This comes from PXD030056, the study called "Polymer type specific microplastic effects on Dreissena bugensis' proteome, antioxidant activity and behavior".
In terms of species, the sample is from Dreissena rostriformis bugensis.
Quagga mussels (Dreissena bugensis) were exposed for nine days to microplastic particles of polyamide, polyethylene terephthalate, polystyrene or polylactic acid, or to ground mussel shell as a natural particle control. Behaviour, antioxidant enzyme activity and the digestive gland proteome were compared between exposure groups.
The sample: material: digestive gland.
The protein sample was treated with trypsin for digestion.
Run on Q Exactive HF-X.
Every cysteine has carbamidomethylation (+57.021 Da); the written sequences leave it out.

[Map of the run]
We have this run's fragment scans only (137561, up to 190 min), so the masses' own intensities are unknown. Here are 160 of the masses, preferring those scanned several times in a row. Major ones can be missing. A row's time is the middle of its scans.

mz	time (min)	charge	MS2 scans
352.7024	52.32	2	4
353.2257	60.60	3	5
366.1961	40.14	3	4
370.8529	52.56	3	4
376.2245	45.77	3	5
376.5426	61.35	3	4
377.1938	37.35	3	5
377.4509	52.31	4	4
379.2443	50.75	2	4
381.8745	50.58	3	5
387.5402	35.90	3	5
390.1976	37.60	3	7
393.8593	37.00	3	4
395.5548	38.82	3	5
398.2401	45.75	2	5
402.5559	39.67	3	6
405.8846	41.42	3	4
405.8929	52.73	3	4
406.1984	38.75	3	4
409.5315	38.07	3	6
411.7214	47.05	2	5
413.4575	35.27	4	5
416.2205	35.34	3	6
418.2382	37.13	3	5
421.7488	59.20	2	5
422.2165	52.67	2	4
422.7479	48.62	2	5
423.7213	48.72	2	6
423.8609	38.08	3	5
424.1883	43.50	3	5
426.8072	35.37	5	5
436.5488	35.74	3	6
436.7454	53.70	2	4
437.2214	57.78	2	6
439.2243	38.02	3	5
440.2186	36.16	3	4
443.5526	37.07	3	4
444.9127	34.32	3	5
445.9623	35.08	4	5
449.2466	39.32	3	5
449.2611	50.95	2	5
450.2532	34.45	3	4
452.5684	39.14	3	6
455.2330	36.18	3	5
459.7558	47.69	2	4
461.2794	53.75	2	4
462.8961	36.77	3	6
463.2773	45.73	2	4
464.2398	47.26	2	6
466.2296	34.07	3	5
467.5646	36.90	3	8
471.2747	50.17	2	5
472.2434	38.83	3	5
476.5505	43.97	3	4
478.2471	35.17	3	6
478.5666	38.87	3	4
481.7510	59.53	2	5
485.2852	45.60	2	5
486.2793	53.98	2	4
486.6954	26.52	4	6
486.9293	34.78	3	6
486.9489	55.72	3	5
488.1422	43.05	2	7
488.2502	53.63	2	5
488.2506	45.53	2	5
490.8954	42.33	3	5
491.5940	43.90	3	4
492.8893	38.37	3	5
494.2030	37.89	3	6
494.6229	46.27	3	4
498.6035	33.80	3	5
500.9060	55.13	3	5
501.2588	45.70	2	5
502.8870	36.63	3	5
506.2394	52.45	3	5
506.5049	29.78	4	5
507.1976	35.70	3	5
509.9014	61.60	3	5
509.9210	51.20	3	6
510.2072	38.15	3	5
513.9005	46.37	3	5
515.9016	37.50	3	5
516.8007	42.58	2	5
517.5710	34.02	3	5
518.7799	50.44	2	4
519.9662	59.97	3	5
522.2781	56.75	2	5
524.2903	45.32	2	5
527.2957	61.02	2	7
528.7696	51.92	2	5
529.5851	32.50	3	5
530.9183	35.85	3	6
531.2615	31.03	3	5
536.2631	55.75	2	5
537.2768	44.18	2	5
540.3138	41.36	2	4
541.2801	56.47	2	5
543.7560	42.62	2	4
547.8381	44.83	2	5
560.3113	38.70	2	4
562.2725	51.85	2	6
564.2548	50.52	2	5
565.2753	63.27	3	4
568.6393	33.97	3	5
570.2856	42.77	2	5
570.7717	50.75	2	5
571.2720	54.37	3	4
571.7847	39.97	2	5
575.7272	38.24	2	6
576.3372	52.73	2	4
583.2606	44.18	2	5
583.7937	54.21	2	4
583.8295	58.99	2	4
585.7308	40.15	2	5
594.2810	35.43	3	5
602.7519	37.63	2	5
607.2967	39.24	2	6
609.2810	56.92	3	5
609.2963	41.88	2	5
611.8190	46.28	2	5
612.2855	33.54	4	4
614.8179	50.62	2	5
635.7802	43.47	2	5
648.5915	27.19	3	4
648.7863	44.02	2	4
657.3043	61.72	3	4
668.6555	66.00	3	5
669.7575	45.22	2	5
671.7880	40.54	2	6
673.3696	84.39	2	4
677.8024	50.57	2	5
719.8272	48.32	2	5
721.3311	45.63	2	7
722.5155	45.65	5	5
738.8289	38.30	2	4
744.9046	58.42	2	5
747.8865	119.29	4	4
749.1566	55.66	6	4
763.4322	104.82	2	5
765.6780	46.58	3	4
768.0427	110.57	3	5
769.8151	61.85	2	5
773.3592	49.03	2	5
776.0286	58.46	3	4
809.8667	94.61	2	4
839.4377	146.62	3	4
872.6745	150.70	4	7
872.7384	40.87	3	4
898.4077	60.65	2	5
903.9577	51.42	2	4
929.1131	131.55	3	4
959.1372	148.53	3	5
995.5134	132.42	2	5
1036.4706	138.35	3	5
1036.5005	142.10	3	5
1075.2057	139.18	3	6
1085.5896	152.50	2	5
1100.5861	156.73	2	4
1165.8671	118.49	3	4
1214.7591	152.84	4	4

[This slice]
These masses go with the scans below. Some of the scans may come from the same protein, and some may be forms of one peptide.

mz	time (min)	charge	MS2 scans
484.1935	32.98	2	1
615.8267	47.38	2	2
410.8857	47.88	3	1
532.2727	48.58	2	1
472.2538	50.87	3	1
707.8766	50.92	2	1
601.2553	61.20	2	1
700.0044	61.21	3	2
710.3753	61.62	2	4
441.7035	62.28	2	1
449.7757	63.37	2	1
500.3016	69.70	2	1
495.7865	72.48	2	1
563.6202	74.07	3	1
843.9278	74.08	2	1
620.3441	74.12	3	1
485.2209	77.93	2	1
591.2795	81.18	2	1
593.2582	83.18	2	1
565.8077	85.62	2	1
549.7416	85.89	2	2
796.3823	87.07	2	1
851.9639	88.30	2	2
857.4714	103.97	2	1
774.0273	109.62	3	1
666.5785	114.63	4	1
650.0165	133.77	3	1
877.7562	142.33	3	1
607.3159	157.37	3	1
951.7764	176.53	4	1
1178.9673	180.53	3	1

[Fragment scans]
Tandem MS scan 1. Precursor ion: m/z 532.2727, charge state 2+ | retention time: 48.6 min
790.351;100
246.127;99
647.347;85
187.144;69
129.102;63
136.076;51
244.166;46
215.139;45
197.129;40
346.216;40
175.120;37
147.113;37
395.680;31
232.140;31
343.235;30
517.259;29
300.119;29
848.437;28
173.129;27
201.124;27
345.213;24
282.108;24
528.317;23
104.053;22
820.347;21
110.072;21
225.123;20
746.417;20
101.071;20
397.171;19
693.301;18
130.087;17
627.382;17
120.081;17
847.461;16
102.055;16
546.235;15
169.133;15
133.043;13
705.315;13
Fragment annotation:
imm(Q): 101.071
y1: 175.120
b3-H2O: 300.119
y6: 647.347
y7: 746.417
y8: 847.461
ID: DTTVGSLSQR
Estimated confidence: good
Source protein: 26S proteasome non-ATPase regulatory subunit 7 (DPMN_169920, A0A9D4DWX2, Dreissena polymorpha)

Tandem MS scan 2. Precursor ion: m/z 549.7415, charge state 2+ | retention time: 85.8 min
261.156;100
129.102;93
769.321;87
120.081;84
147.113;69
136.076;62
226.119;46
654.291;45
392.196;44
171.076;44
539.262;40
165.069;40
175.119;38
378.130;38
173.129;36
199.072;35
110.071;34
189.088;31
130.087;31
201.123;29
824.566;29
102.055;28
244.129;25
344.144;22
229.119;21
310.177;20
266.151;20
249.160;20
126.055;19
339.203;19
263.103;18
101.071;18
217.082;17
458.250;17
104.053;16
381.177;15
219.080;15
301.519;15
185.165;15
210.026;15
Fragment annotation:
a1: 102.055
imm(M): 104.053
imm(F): 120.081
y1-H2O: 129.102
y1-NH3: 130.087
y1: 147.113
internal-SL-CO: 173.129
a2: 189.088
b2-H2O: 199.072
internal-SL: 201.123
b2: 217.082
internal-LD: 229.119
y2-NH3: 244.129
y2: 261.156
internal-DF: 263.103
internal-LDD: 344.144
internal-DDF: 378.130
y3: 392.196
y4: 539.262
y5: 654.291
y6: 769.321
ID: ESLDDFMNK
Estimated confidence: firm
Source protein: Carboxypeptidase (DPMN_025958, A0A9D4RDT1, Dreissena polymorpha)

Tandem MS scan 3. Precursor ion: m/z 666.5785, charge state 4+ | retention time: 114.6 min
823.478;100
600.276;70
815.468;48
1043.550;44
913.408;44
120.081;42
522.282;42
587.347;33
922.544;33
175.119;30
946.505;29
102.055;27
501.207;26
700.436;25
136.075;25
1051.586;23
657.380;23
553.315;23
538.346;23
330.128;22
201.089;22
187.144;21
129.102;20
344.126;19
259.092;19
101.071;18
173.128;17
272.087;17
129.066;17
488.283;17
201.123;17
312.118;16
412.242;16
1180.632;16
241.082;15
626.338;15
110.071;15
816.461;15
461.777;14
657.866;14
Fragment annotation:
internal-GA-CO: 101.071
imm(E): 102.055
imm(H): 110.071
imm(F): 120.081
internal-GA: 129.066
y1: 175.119
internal-AE: 201.089
internal-EE-H2O: 241.082
internal-EE: 259.092
internal-AEE-H2O: 312.118
internal-AEE: 330.128
y7++: 412.242
y8++: 461.777
b4: 501.207
y4: 538.346
b5: 600.276
y11++: 626.338
y7: 823.478
b8: 913.408
y8: 922.544
y9: 1051.586
y10: 1180.632
ID: TFDHVPSEIGAEEAEEVGVEHLLR
Estimated confidence: good
Source protein: 26S proteasome non-ATPase regulatory subunit 7 (DPMN_169920, A0A9D4DWX2, Dreissena polymorpha)

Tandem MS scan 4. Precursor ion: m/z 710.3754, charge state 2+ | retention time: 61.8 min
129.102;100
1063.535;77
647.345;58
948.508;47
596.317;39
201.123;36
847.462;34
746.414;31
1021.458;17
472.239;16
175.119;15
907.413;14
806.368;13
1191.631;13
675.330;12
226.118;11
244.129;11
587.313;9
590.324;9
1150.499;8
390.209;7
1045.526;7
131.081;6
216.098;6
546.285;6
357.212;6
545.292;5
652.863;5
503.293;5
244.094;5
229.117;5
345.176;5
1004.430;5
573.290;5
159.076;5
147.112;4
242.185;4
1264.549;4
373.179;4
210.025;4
Compared with scan 1, the neutral mass is about 356.21 Da heavier. Shared peaks include scan 1's y1, y6, y7 and y8.
Fragment annotation:
y1: 175.119
a2: 201.123
internal-SQ: 216.098
b2: 229.117
internal-IK: 242.185
internal-KD: 244.129
internal-KDT: 345.176
b3: 357.212
y3-NH3: 373.179
y3: 390.209
b4: 472.239
y4: 503.293
a5: 545.292
b5: 573.290
y11-H2O++: 587.313
y5: 590.324
y11++: 596.317
y6: 647.345
y12++: 652.863
y7: 746.414
y8: 847.462
y9: 948.508
y10-H2O: 1045.526
y10: 1063.535
y11: 1191.631
ID: DIKDTTVGSLSQR
Estimated confidence: firm
Source protein: 26S proteasome non-ATPase regulatory subunit 7 (DPMN_169920, A0A9D4DWX2, Dreissena polymorpha)

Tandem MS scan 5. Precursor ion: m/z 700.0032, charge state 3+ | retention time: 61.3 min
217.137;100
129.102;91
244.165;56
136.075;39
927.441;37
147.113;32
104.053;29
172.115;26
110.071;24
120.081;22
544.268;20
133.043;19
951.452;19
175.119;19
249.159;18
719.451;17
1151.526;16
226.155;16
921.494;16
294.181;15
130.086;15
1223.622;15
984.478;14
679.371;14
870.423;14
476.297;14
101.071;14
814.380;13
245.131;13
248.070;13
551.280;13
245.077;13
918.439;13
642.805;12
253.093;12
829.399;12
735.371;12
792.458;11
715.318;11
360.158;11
Fragment annotation:
imm(Q): 101.071
imm(M): 104.053
imm(F): 120.081
y1-H2O: 129.102
y1-NH3: 130.086
y1: 147.113
a2: 217.137
b2: 245.131
y2: 294.181
b3: 360.158
y4: 551.280
y5: 679.371
y6: 792.458
y15-H2O++: 918.439
y15++: 927.441
y10: 1223.622
ID: MLDEEEKSDTQLKEQFK
Estimated confidence: firm
Source protein: ALIX V-shaped domain-containing protein (DPMN_056792, A0A9D4HTJ0, Dreissena polymorpha)

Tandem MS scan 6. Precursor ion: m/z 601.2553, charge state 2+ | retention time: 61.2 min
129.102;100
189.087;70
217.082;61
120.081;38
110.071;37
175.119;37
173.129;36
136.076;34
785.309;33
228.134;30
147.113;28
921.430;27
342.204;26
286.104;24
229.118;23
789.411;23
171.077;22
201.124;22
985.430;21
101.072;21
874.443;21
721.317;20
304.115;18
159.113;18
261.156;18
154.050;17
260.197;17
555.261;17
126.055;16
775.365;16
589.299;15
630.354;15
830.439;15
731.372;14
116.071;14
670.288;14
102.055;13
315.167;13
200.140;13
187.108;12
Fragment annotation:
imm(E): 102.055
imm(F): 120.081
y1-H2O: 129.102
y1: 147.113
a2: 189.087
b2: 217.082
y2: 261.156
b3-H2O: 286.104
b3: 304.115
y4: 555.261
y5: 670.288
y6-CH4SO: 721.317
y6: 785.309
y8-CH4SO: 921.430
y8: 985.430
ID: SESLDDFM[Oxidation]NK
Estimated confidence: firm
Source protein: Carboxypeptidase (DPMN_025958, A0A9D4RDT1, Dreissena polymorpha)

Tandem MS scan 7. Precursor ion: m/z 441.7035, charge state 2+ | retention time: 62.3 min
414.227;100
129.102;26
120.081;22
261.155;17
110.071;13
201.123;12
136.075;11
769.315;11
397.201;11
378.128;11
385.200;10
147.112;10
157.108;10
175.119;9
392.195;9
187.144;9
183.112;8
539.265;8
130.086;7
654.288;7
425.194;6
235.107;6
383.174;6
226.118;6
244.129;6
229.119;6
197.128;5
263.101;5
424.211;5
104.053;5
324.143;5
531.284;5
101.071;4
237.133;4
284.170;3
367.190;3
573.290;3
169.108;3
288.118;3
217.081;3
Compared with scan 2, the neutral mass is about 216.08 Da lighter. The peaks in common include that scan's y1, y2, y3, y4, y5 and y6.
Fragment annotation:
imm(M): 104.053
imm(F): 120.081
y1-H2O: 129.102
y1-NH3: 130.086
y1: 147.112
a2: 201.123
b2: 229.119
y2-NH3: 244.129
y2: 261.155
internal-DDF: 378.128
y3: 392.195
y4: 539.265
y5: 654.288
y6: 769.315
ID: LDDFMNK
Estimated confidence: firm
Source protein: Carboxypeptidase (DPMN_025958, A0A9D4RDT1, Dreissena polymorpha)

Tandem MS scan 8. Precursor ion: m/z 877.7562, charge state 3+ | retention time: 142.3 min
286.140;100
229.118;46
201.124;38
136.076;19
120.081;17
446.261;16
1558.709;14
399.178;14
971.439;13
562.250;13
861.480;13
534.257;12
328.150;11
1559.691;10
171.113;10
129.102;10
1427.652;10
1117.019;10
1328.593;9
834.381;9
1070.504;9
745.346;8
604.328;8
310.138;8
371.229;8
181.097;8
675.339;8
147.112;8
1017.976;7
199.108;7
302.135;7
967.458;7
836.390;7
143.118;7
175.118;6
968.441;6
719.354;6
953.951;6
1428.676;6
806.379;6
Fragment annotation:
y1-H2O: 129.102
imm(Y): 136.076
internal-LG-CO: 143.118
y1: 147.112
internal-LG: 171.113
internal-PT-H2O: 181.097
internal-PT: 199.108
a2: 201.124
b2: 229.118
b3: 286.140
internal-TEA: 302.135
internal-PTE-H2O: 310.138
internal-PTE: 328.150
y4: 446.261
internal-PTEAY: 562.250
y6: 604.328
y7: 719.354
y8: 834.381
y15++: 836.390
y9: 971.439
y18++: 1017.976
y10: 1070.504
y20++: 1117.019
y12: 1328.593
y13: 1427.652
y14: 1558.709
ID: DLGLPTEAYIMVEEVHDDGTPTTK
Estimated confidence: firm
Source protein: 26S proteasome non-ATPase regulatory subunit 7 (DPMN_169920, A0A9D4DWX2, Dreissena polymorpha)

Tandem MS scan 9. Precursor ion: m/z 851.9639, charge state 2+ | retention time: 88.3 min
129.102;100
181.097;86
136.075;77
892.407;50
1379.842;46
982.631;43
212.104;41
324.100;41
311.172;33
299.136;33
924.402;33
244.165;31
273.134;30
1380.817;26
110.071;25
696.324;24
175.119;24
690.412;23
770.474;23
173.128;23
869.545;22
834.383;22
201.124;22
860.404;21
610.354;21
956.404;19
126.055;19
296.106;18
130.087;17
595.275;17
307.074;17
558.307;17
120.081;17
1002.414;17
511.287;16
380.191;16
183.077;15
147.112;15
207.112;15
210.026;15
Fragment annotation:
y1-H2O: 129.102
y1-NH3: 130.087
imm(Y): 136.075
y1: 147.112
y2: 244.165
a2: 296.106
internal-PNS: 299.136
b2: 324.100
internal-PNSVL: 511.287
internal-PNSVLV: 610.354
y13++: 690.412
y7: 770.474
b7: 834.383
y8: 869.545
y9: 982.631
ID: YCPNSVLVVIDAKPK
Estimated confidence: good
Source protein: 26S proteasome non-ATPase regulatory subunit 7 (DPMN_169920, A0A9D4DWX2, Dreissena polymorpha)

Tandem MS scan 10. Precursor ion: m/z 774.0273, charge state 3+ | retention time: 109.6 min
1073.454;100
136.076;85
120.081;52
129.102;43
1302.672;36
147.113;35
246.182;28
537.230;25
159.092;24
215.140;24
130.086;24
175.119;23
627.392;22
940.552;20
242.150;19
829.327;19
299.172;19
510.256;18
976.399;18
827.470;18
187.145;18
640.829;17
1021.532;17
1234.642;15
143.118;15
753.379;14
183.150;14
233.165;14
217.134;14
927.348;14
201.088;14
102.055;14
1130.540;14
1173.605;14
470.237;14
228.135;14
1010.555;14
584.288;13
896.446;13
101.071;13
Fragment annotation: no ion series assigned
ID: not identified

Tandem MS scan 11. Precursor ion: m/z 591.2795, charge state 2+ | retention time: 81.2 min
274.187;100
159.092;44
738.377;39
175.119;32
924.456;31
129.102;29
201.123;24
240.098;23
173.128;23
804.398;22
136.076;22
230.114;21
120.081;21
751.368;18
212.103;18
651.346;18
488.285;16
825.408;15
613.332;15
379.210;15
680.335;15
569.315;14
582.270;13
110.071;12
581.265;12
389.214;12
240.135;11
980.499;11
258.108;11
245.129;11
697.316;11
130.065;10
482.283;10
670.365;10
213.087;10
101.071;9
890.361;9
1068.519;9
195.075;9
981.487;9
Fragment annotation:
a1: 101.071
imm(Y): 136.076
imm(W): 159.092
y1: 175.119
a2: 230.114
b2-H2O: 240.098
b2: 258.108
y2: 274.187
y3: 389.214
y4: 488.285
y5: 651.346
y6: 738.377
b7-H2O: 890.361
y7: 924.456
ID: QEWSYVDVR
Estimated confidence: firm
Source protein: Carboxypeptidase (DPMN_025958, A0A9D4RDT1, Dreissena polymorpha)

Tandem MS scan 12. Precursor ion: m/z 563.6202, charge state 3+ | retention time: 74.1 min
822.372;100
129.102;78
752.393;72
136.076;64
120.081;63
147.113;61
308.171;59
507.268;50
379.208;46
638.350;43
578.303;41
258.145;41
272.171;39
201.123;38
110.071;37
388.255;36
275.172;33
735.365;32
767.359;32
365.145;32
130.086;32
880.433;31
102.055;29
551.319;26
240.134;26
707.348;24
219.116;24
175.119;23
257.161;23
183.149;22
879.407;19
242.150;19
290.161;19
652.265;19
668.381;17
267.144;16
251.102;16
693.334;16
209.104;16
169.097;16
Fragment annotation:
imm(E): 102.055
imm(H): 110.071
y1-H2O: 129.102
y1-NH3: 130.086
imm(Y): 136.076
y1: 147.113
internal-HA: 209.104
internal-LQ: 242.150
internal-SY: 251.102
y2-H2O: 257.161
y2-NH3: 258.145
y2: 275.172
b3-H2O: 290.161
b3: 308.171
internal-NSY: 365.145
b4: 379.208
y3: 388.255
b5: 507.268
y4: 551.319
b6: 578.303
y5: 638.350
b7: 707.348
y6-NH3: 735.365
y6: 752.393
b8: 822.372
ID: GLHAQAEDINSYLQK isolated at M+2
Estimated confidence: firm
Source protein: 26S proteasome non-ATPase regulatory subunit 7 (DPMN_169920, A0A9D4DWX2, Dreissena polymorpha)

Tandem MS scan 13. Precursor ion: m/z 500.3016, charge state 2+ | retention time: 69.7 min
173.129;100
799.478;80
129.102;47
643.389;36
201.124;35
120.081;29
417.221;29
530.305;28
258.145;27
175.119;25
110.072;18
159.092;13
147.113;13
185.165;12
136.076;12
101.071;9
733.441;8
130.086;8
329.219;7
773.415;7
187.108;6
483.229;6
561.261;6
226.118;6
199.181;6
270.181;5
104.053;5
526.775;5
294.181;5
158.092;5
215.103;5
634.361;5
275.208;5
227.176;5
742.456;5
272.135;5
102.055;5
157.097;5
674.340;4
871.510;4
Fragment annotation:
internal-VG-CO: 129.102
internal-VG: 157.097
y1-NH3: 158.092
a2: 173.129
y1: 175.119
internal-LL-CO: 199.181
b2: 201.124
internal-LL: 227.176
b3: 258.145
internal-GVL: 270.181
y2-NH3: 272.135
y4: 417.221
y5: 530.305
y6: 643.389
y7: 742.456
y8: 799.478
ID: TVGVLLGANR
Estimated confidence: firm
Source protein: 26S proteasome non-ATPase regulatory subunit 7 (DPMN_169920, A0A9D4DWX2, Dreissena polymorpha)

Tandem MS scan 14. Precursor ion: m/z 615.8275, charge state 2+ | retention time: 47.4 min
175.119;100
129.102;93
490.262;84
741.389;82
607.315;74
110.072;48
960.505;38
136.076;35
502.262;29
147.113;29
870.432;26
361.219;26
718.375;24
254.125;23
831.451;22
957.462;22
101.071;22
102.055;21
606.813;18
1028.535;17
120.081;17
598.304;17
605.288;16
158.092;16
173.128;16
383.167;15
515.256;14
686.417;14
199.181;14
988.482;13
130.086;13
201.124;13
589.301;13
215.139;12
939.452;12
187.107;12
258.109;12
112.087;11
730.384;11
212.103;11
Fragment annotation:
imm(E): 102.055
imm(R-NH3): 112.087
y1-NH3: 158.092
y1: 175.119
internal-SV: 187.107
b2-NH3: 254.125
y3: 361.219
b3-NH3: 383.167
y4: 490.262
y5: 605.288
prec-H2O++: 606.813
prec-NH3++: 607.315
y6: 718.375
b6: 741.389
y7: 831.451
b7: 870.432
b8-H2O: 939.452
b8: 957.462
y8: 960.505
ID: NREILDESVR
Estimated confidence: firm
Source protein: ALIX V-shaped domain-containing protein (DPMN_056792, A0A9D4HTJ0, Dreissena polymorpha)

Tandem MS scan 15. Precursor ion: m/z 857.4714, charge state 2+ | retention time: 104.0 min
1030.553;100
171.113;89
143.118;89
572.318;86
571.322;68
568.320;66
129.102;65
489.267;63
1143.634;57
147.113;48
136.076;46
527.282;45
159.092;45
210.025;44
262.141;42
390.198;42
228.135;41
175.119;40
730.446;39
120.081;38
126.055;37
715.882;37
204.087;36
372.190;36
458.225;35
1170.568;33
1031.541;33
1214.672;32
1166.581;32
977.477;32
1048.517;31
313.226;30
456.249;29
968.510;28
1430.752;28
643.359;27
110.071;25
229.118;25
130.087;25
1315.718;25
Fragment annotation:
y1-H2O: 129.102
y1-NH3: 130.087
a2: 143.118
y1: 147.113
b2: 171.113
internal-IN: 228.135
internal-LD: 229.118
y2: 262.141
y3-H2O: 372.190
y3: 390.198
y4: 489.267
y10++: 572.318
y13++: 715.882
y6: 730.446
y9: 1030.553
y10: 1143.634
y11: 1214.672
y12: 1315.718
y13: 1430.752
ID: GILDTAINADKIVQDK
Estimated confidence: firm
Source protein: ALIX V-shaped domain-containing protein (DPMN_056792, A0A9D4HTJ0, Dreissena polymorpha)

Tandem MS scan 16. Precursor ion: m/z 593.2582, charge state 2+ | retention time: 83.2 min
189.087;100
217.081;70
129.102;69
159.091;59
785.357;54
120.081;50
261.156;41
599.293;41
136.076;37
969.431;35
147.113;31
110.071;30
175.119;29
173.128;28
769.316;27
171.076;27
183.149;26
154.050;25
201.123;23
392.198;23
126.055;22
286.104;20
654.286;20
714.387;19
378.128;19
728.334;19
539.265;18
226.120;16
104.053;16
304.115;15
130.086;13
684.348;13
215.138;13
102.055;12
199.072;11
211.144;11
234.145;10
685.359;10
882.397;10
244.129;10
Against scan 6, the neutral mass is about 15.99 Da lighter. The peaks in common include scan 6's b2, b3, y1 and y2. Shifted by that mass: that scan's y4 to 539.265, y5 to 654.286, y6 to 769.316, y8 to 969.431.
Fragment annotation:
imm(E): 102.055
imm(M): 104.053
imm(F): 120.081
y1-H2O: 129.102
y1-NH3: 130.086
y1: 147.113
internal-SL-CO: 173.128
a2: 189.087
b2-H2O: 199.072
internal-SL: 201.123
b2: 217.081
y2-NH3: 244.129
y2: 261.156
b3-H2O: 286.104
b3: 304.115
internal-DDF: 378.128
y3: 392.198
y4: 539.265
y5: 654.286
y6: 769.316
y7: 882.397
y8: 969.431
ID: SESLDDFMNK
Estimated confidence: firm
Source protein: Carboxypeptidase (DPMN_025958, A0A9D4RDT1, Dreissena polymorpha)

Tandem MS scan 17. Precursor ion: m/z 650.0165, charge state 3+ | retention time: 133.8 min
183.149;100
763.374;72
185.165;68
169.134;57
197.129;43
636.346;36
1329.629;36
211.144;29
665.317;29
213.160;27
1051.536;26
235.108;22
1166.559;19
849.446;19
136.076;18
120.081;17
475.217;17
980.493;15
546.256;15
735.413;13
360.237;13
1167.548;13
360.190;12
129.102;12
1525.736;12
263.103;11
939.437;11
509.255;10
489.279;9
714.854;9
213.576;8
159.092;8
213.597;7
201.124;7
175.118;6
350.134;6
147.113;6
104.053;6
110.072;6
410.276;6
Fragment annotation:
imm(M): 104.053
imm(F): 120.081
y1-H2O: 129.102
imm(Y): 136.076
y1: 147.113
internal-VP-CO: 169.134
internal-PI-CO: 183.149
a2: 185.165
internal-VP: 197.129
internal-PI: 211.144
b2: 213.160
internal-YDA: 350.134
internal-PVY: 360.190
y3: 360.237
internal-PVYD: 475.217
y4: 489.279
internal-PVYDA: 546.256
y5: 636.346
y11++: 665.317
y12++: 714.854
y6: 735.413
y13++: 763.374
y7: 849.446
y8: 980.493
y9: 1051.536
y10: 1166.559
y11: 1329.629
y13: 1525.736
ID: IVPIPVYDAMNVFEGRK
Estimated confidence: firm
Source protein: ALIX V-shaped domain-containing protein (DPMN_056792, A0A9D4HTJ0, Dreissena polymorpha)

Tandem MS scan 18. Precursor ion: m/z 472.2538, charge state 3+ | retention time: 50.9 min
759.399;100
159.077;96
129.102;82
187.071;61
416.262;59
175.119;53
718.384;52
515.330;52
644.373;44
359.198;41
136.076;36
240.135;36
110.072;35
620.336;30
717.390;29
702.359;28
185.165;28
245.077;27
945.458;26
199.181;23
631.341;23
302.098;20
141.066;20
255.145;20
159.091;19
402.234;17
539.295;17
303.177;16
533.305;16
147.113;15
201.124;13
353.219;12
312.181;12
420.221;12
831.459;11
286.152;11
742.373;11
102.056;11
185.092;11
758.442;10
Fragment annotation:
a1: 102.056
imm(H): 110.072
y1-H2O: 129.102
imm(Y): 136.076
y1: 147.113
imm(W): 159.091
b2-H2O: 240.135
b3-H2O: 353.219
y4: 402.234
y5: 539.295
y6: 702.359
y8: 945.458
ID: EKIVGWYHTGPK
Estimated confidence: good
Source protein: 26S proteasome non-ATPase regulatory subunit 7 (DPMN_169920, A0A9D4DWX2, Dreissena polymorpha)

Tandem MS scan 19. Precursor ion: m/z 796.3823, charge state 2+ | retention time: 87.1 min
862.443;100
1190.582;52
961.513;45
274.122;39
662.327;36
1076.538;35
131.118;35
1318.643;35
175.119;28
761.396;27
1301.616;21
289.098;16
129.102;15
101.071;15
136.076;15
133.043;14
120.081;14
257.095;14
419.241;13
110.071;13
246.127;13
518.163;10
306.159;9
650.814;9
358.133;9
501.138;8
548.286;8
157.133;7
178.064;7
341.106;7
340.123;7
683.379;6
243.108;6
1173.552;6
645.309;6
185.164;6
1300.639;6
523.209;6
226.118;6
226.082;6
Fragment annotation:
imm(Q): 101.071
imm(C(cam)): 133.043
y1: 175.119
internal-QN: 243.108
a2: 246.127
b2: 274.122
internal-CQ: 289.098
y2: 306.159
internal-QND: 358.133
y3: 419.241
internal-CQND: 518.163
y4: 548.286
y11-H2O++: 650.814
y5: 662.327
y6: 761.396
y7: 862.443
y8: 961.513
y9: 1076.538
y10-NH3: 1173.552
y10: 1190.582
y11-H2O: 1300.639
y11-NH3: 1301.616
y11: 1318.643
ID: LCQNDVTVNELMR
Estimated confidence: firm
Source protein: 26S proteasome non-ATPase regulatory subunit 7 (DPMN_169920, A0A9D4DWX2, Dreissena polymorpha)

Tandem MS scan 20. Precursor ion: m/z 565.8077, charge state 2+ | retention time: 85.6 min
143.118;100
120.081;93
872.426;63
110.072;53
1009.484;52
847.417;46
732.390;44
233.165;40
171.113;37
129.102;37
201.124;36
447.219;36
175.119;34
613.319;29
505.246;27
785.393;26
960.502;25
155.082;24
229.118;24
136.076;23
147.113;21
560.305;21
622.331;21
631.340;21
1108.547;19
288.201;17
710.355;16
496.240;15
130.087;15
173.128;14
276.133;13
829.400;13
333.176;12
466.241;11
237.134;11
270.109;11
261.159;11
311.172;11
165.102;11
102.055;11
Against scan 15, this peptide measures about 583.33 Da lighter. The peaks in common include scan 15's b2 and y1. Moved by the same mass: scan 15's y9 to 447.219 (y4 here), y10 to 560.305 (y5 here), y11 to 631.340 (y6 here), y12 to 732.390 (y7 here), y13 to 847.417 (y8 here).
Fragment annotation:
y1-H2O: 129.102
y1-NH3: 130.087
a2: 143.118
y1: 147.113
b2: 171.113
y3: 333.176
y4: 447.219
y5: 560.305
y6: 631.340
y7: 732.390
y8-H2O: 829.400
y8: 847.417
y9: 960.502
ID: GILDTAINADK
Estimated confidence: firm
Source protein: ALIX V-shaped domain-containing protein (DPMN_056792, A0A9D4HTJ0, Dreissena polymorpha)

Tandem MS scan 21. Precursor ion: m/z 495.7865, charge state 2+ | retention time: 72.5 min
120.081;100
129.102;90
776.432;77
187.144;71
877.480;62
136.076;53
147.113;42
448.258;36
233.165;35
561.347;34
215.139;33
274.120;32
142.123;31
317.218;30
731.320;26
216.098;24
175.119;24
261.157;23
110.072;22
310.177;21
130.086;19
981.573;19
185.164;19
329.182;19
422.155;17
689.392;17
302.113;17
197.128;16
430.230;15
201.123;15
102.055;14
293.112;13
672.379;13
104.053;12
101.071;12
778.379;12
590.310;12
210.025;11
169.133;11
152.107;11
Fragment annotation:
imm(Q): 101.071
imm(M): 104.053
y1-H2O: 129.102
y1-NH3: 130.086
y1: 147.113
a2: 187.144
b2-H2O: 197.128
b2: 215.139
internal-SQ: 216.098
y3: 317.218
internal-SQL: 329.182
b4: 430.230
y4: 448.258
y5: 561.347
y6-NH3: 672.379
y7: 776.432
y8: 877.480
ID: ITSQLMGLK
Estimated confidence: firm
Source protein: 26S proteasome non-ATPase regulatory subunit 7 (DPMN_169920, A0A9D4DWX2, Dreissena polymorpha)

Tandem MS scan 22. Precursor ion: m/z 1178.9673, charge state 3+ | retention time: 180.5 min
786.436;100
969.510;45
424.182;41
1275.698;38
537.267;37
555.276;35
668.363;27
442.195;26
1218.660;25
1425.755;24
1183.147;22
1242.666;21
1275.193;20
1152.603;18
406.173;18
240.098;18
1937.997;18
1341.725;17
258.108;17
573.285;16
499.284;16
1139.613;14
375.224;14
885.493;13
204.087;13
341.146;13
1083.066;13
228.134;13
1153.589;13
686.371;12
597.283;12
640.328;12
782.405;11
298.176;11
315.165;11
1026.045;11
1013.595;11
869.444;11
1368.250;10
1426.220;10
Fragment annotation:
internal-LN: 228.134
b2-H2O: 240.098
b2: 258.108
internal-LNS: 315.165
b3-H2O: 341.146
y3: 375.224
b4-H2O: 442.195
b5-H2O: 555.276
b5: 573.285
internal-PAALED: 597.283
internal-PQSVLD: 640.328
b6-H2O: 668.363
b6: 686.371
b7-H2O: 782.405
y7: 786.436
b8-H2O: 869.444
y8: 885.493
y19++: 969.510
y9: 1013.595
y20++: 1026.045
y21++: 1083.066
y22++: 1139.613
b11-H2O: 1152.603
b11-NH3: 1153.589
y23++: 1183.147
y24++: 1218.660
y12: 1242.666
y25++: 1275.193
y25++ M+1: 1275.698
y13: 1341.725
y27++: 1368.250
y19: 1937.997
ID: EQTTLLNSVLASLNLPAALEDVGGDKVPQSVLDK
Estimated confidence: firm
Source protein: ALIX V-shaped domain-containing protein (DPMN_056792, A0A9D4HTJ0, Dreissena polymorpha)

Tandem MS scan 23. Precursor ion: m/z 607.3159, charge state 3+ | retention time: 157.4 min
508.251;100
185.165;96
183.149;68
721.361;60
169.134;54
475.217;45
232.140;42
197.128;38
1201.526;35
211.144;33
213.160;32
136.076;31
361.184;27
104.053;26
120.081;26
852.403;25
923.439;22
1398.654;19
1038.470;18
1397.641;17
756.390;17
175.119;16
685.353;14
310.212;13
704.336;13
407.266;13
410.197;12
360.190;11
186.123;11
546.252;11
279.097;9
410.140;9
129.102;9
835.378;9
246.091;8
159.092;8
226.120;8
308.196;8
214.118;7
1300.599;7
Relative to scan 17, this peptide measures about 128.10 Da lighter. Recurring here: that scan's b2. Shifted by that mass: scan 17's y3 to 232.140 (y2 here), y4 to 361.184 (y3 here), y5 to 508.251 (y4 here), y7 to 721.361 (y6 here), y8 to 852.403 (y7 here).
Fragment annotation:
imm(M): 104.053
imm(F): 120.081
imm(Y): 136.076
internal-VP-CO: 169.134
y1: 175.119
internal-PI-CO: 183.149
a2: 185.165
internal-NV-CO: 186.123
internal-VP: 197.128
internal-PI: 211.144
b2: 213.160
internal-NV: 214.118
y2: 232.140
internal-MN: 246.091
internal-YD: 279.097
internal-PIP: 308.196
b3: 310.212
internal-PVY: 360.190
y3: 361.184
internal-VPIP: 407.266
internal-PVYD: 475.217
y4: 508.251
internal-PVYDA: 546.252
internal-PIPVYD: 685.353
y6-NH3: 704.336
y6: 721.361
y7-NH3: 835.378
y7: 852.403
y8: 923.439
y9: 1038.470
y10: 1201.526
y11: 1300.599
y12: 1397.641
y12 M+1: 1398.654
ID: IVPIPVYDAMNVFEGR
Estimated confidence: firm
Source protein: ALIX V-shaped domain-containing protein (DPMN_056792, A0A9D4HTJ0, Dreissena polymorpha)

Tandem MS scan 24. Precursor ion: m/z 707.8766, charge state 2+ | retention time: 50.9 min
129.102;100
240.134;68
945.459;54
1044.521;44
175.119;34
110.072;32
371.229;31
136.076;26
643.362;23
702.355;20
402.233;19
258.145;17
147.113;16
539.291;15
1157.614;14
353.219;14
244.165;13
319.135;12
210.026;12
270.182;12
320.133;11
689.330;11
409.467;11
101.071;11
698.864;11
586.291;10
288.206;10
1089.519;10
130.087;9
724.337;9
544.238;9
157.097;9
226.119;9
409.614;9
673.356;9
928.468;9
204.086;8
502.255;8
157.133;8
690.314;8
Same neutral mass as scan 18, at another charge and at about the same time. Recurring here: that scan's y1, y4, y5, y6 and y8.
Fragment annotation:
imm(H): 110.072
y1-H2O: 129.102
y1-NH3: 130.087
imm(Y): 136.076
y1: 147.113
internal-VG: 157.097
b2-H2O: 240.134
y2: 244.165
b2: 258.145
internal-IVG: 270.182
b3-H2O: 353.219
b3: 371.229
y4: 402.233
y5: 539.291
b10++: 586.291
y11++: 643.362
prec-H2O++: 698.864
y6: 702.355
y8: 945.459
y9: 1044.521
y10: 1157.614
ID: EKIVGWYHTGPK
Estimated confidence: firm
Source protein: 26S proteasome non-ATPase regulatory subunit 7 (DPMN_169920, A0A9D4DWX2, Dreissena polymorpha)

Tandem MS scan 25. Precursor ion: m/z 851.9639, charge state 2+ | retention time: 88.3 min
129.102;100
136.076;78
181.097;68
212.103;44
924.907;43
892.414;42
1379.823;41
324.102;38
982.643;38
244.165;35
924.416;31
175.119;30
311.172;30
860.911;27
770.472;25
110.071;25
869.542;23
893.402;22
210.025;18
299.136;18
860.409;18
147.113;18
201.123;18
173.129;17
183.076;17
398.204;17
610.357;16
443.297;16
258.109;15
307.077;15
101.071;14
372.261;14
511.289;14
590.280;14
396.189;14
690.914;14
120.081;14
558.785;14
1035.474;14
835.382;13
Same precursor as scan 9 and at about the same time. The peaks in common include that scan's b2, y1, y2, y7 and y8.
Fragment annotation:
y1-H2O: 129.102
imm(Y): 136.076
y1: 147.113
y2: 244.165
internal-PNS: 299.136
b2: 324.102
y3: 372.261
internal-PNSV: 398.204
y4: 443.297
internal-PNSVL: 511.289
internal-PNSVLV: 610.357
y7: 770.472
y8: 869.542
y13: 1379.823
ID: YCPNSVLVVIDAKPK
Estimated confidence: firm
Source protein: 26S proteasome non-ATPase regulatory subunit 7 (DPMN_169920, A0A9D4DWX2, Dreissena polymorpha)

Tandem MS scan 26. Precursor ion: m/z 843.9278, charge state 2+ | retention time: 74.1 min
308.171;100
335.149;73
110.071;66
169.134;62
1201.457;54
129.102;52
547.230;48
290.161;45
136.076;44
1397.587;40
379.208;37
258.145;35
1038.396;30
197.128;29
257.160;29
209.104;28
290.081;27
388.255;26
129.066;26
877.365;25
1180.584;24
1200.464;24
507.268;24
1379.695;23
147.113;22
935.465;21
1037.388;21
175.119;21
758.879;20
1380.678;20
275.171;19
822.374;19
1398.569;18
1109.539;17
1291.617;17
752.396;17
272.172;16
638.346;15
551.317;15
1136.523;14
Fragment annotation:
imm(H): 110.071
y1-H2O: 129.102
imm(Y): 136.076
y1: 147.113
internal-HA: 209.104
y2-H2O: 257.160
y2-NH3: 258.145
y2: 275.171
b3-H2O: 290.161
b3: 308.171
b4: 379.208
y3: 388.255
b5: 507.268
y4: 551.317
y5: 638.346
y6: 752.396
y13++: 758.879
b8: 822.374
b9: 935.465
y9: 1109.539
b11: 1136.523
y10: 1180.584
y11-NH3: 1291.617
y12: 1379.695
ID: GLHAQAEDINSYLQK
Estimated confidence: firm
Source protein: 26S proteasome non-ATPase regulatory subunit 7 (DPMN_169920, A0A9D4DWX2, Dreissena polymorpha)

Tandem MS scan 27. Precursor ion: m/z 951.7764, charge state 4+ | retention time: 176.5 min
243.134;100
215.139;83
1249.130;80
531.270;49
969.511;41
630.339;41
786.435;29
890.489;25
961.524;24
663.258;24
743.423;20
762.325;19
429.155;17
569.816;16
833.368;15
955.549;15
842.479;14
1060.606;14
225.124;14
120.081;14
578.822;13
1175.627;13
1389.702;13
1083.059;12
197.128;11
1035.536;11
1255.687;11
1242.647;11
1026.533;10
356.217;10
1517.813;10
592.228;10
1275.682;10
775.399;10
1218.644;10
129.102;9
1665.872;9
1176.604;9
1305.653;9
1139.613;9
Against scan 22, the neutral mass is about 269.20 Da heavier. Shared peaks include scan 22's y7, y12, y19++, y21++, y22++ and y24++. Shifted by that mass: scan 22's b5 to 842.479 (b7 here), b6 to 955.549 (b8 here).
Fragment annotation:
y1-H2O: 129.102
b10-H2O++: 569.816
b10++: 578.822
y7: 786.435
b7: 842.479
b8: 955.549
y19++: 969.511
y21++: 1083.059
y22++: 1139.613
y24++: 1218.644
y12: 1242.647
b11: 1255.687
b32++: 1665.872
ID: LREQTTLLNSVLASLNLPAALEDVGGDKVPQSVLDK
Estimated confidence: good
Source protein: ALIX V-shaped domain-containing protein (DPMN_056792, A0A9D4HTJ0, Dreissena polymorpha)

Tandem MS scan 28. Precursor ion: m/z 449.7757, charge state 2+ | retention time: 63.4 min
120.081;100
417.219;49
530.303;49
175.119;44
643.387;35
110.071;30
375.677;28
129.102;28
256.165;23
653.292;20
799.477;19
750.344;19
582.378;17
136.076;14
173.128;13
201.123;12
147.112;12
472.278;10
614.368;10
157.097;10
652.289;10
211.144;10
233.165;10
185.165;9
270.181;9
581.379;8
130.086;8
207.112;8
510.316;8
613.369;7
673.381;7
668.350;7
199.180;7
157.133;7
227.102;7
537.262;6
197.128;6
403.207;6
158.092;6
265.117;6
Compared with scan 13, the neutral mass is about 101.05 Da lighter. Shared peaks include scan 13's y1, y4, y5, y6 and y8. Shifted by that mass: that scan's b3 to 157.097 (b2 here).
Fragment annotation:
a2: 129.102
b2: 157.097
y1-NH3: 158.092
y1: 175.119
b3: 256.165
internal-GVL: 270.181
y4: 417.219
y5: 530.303
y6: 643.387
y8: 799.477
ID: VGVLLGANR
Estimated confidence: firm
Source protein: 26S proteasome non-ATPase regulatory subunit 7 (DPMN_169920, A0A9D4DWX2, Dreissena polymorpha)

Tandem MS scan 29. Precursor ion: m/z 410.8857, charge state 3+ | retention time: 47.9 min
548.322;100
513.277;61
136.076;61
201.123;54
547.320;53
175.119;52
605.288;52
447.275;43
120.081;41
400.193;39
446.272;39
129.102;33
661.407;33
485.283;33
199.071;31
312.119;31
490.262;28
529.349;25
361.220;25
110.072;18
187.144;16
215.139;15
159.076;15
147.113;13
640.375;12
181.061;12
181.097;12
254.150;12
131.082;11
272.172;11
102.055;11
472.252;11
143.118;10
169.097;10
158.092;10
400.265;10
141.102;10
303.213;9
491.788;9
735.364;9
Same neutral mass as scan 14, at another charge. Recurring here: scan 14's y1, y3, y4 and y5.
Fragment annotation:
imm(E): 102.055
y1-NH3: 158.092
y1: 175.119
y3: 361.220
b3: 400.193
y4-H2O: 472.252
a4: 485.283
y4: 490.262
b4: 513.277
y5: 605.288
ID: NREILDESVR
Estimated confidence: firm
Source protein: ALIX V-shaped domain-containing protein (DPMN_056792, A0A9D4HTJ0, Dreissena polymorpha)

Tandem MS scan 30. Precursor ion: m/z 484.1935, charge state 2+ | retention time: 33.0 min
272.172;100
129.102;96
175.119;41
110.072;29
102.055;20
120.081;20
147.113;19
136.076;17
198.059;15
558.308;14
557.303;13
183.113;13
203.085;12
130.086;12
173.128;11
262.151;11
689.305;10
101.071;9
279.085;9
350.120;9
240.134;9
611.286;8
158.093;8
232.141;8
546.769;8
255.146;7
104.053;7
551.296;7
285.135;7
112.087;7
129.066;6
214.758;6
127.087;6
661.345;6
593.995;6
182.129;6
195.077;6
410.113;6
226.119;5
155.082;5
Fragment annotation: no ion series assigned
ID: none found

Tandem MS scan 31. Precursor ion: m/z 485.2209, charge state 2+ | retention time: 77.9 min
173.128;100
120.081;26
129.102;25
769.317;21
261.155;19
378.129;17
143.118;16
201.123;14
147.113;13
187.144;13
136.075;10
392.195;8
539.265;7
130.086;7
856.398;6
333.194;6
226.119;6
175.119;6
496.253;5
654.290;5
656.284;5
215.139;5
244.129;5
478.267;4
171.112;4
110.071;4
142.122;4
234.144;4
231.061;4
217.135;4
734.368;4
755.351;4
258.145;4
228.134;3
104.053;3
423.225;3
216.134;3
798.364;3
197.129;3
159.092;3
Relative to scan 7, the neutral mass is about 87.03 Da heavier. The peaks in common include scan 7's y1, y2, y3, y4, y5 and y6.
Fragment annotation:
imm(M): 104.053
imm(F): 120.081
y1-H2O: 129.102
y1-NH3: 130.086
y1: 147.113
a2: 173.128
b2: 201.123
internal-DD: 231.061
y2-NH3: 244.129
y2: 261.155
internal-DDF: 378.129
y3: 392.195
y4: 539.265
y5: 654.290
y6: 769.317
ID: SLDDFMNK
Estimated confidence: firm
Source protein: Carboxypeptidase (DPMN_025958, A0A9D4RDT1, Dreissena polymorpha)

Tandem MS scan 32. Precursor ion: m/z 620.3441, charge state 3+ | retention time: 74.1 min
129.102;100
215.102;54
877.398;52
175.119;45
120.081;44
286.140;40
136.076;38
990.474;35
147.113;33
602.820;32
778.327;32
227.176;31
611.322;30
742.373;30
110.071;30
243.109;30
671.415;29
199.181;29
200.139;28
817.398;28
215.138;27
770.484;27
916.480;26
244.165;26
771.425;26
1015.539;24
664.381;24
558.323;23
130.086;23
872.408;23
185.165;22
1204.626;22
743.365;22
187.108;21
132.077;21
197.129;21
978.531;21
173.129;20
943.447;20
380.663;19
Compared with scan 9, the neutral mass is about 156.10 Da heavier. Recurring here: scan 9's y1, y2 and y7. Shifted by that mass: that scan's b7 to 990.474 (b8 here).
Fragment annotation:
y1-H2O: 129.102
y1-NH3: 130.086
imm(Y): 136.076
y1: 147.113
y2: 244.165
b6-H2O++: 380.663
y5: 558.323
y6: 671.415
y7: 770.484
b6: 778.327
b7: 877.398
b8: 990.474
ID: RYCPNSVLVVIDAKPK
Estimated confidence: firm
Source protein: 26S proteasome non-ATPase regulatory subunit 7 (DPMN_169920, A0A9D4DWX2, Dreissena polymorpha)

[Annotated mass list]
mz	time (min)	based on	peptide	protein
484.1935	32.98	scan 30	unknown	-
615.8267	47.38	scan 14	NREILDESVR	ALIX V-shaped domain-containing protein (A0A9D4HTJ0)
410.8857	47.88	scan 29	NREILDESVR	ALIX V-shaped domain-containing protein (A0A9D4HTJ0)
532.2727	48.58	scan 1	DTTVGSLSQR	26S proteasome non-ATPase regulatory subunit 7 (A0A9D4DWX2)
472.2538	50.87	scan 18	EKIVGWYHTGPK	26S proteasome non-ATPase regulatory subunit 7 (A0A9D4DWX2)
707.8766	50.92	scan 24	EKIVGWYHTGPK	26S proteasome non-ATPase regulatory subunit 7 (A0A9D4DWX2)
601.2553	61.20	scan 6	SESLDDFM[Oxidation]NK	Carboxypeptidase (A0A9D4RDT1)
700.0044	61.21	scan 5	MLDEEEKSDTQLKEQFK	ALIX V-shaped domain-containing protein (A0A9D4HTJ0)
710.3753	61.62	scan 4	DIKDTTVGSLSQR	26S proteasome non-ATPase regulatory subunit 7 (A0A9D4DWX2)
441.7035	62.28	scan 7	LDDFMNK	Carboxypeptidase (A0A9D4RDT1)
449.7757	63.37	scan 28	VGVLLGANR	26S proteasome non-ATPase regulatory subunit 7 (A0A9D4DWX2)
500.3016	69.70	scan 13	TVGVLLGANR	26S proteasome non-ATPase regulatory subunit 7 (A0A9D4DWX2)
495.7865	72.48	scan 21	ITSQLMGLK	26S proteasome non-ATPase regulatory subunit 7 (A0A9D4DWX2)
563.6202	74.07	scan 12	GLHAQAEDINSYLQK isolated at M+2	26S proteasome non-ATPase regulatory subunit 7 (A0A9D4DWX2)
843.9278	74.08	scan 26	GLHAQAEDINSYLQK	26S proteasome non-ATPase regulatory subunit 7 (A0A9D4DWX2)
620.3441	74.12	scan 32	RYCPNSVLVVIDAKPK	26S proteasome non-ATPase regulatory subunit 7 (A0A9D4DWX2)
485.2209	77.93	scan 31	SLDDFMNK	Carboxypeptidase (A0A9D4RDT1)
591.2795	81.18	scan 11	QEWSYVDVR	Carboxypeptidase (A0A9D4RDT1)
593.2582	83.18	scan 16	SESLDDFMNK	Carboxypeptidase (A0A9D4RDT1)
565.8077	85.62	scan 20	GILDTAINADK	ALIX V-shaped domain-containing protein (A0A9D4HTJ0)
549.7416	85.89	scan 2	ESLDDFMNK	Carboxypeptidase (A0A9D4RDT1)
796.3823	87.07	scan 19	LCQNDVTVNELMR	26S proteasome non-ATPase regulatory subunit 7 (A0A9D4DWX2)
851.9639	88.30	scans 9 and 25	YCPNSVLVVIDAKPK	26S proteasome non-ATPase regulatory subunit 7 (A0A9D4DWX2)
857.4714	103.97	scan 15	GILDTAINADKIVQDK	ALIX V-shaped domain-containing protein (A0A9D4HTJ0)
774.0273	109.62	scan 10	unknown	-
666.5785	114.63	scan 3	TFDHVPSEIGAEEAEEVGVEHLLR	26S proteasome non-ATPase regulatory subunit 7 (A0A9D4DWX2)
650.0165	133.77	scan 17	IVPIPVYDAMNVFEGRK	ALIX V-shaped domain-containing protein (A0A9D4HTJ0)
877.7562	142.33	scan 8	DLGLPTEAYIMVEEVHDDGTPTTK	26S proteasome non-ATPase regulatory subunit 7 (A0A9D4DWX2)
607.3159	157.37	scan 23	IVPIPVYDAMNVFEGR	ALIX V-shaped domain-containing protein (A0A9D4HTJ0)
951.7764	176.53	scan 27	LREQTTLLNSVLASLNLPAALEDVGGDKVPQSVLDK	ALIX V-shaped domain-containing protein (A0A9D4HTJ0)
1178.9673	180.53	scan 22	EQTTLLNSVLASLNLPAALEDVGGDKVPQSVLDK	ALIX V-shaped domain-containing protein (A0A9D4HTJ0)

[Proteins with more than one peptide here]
- Scans 1, 3, 4, 8, 9, 12, 13, 18, 19, 21, 24, 25, 26, 28 and 32: 12 peptides of 26S proteasome non-ATPase regulatory subunit 7 (DPMN_169920, A0A9D4DWX2, Dreissena polymorpha). These scans cover residues 38-47 and 92-217 of its 329 residues.
- Scans 2, 6, 7, 11, 16 and 31: 5 peptides of Carboxypeptidase (DPMN_025958, A0A9D4RDT1, Dreissena polymorpha). These scans cover residues 34-42 and 295-304 of its 440 residues.
- Scans 5, 14, 15, 17, 20, 22, 23, 27 and 29: 8 peptides of ALIX V-shaped domain-containing protein (DPMN_056792, A0A9D4HTJ0, Dreissena polymorpha). These scans cover residues 21-37, 48-83, 110-136 and 160-175 of its 336 residues.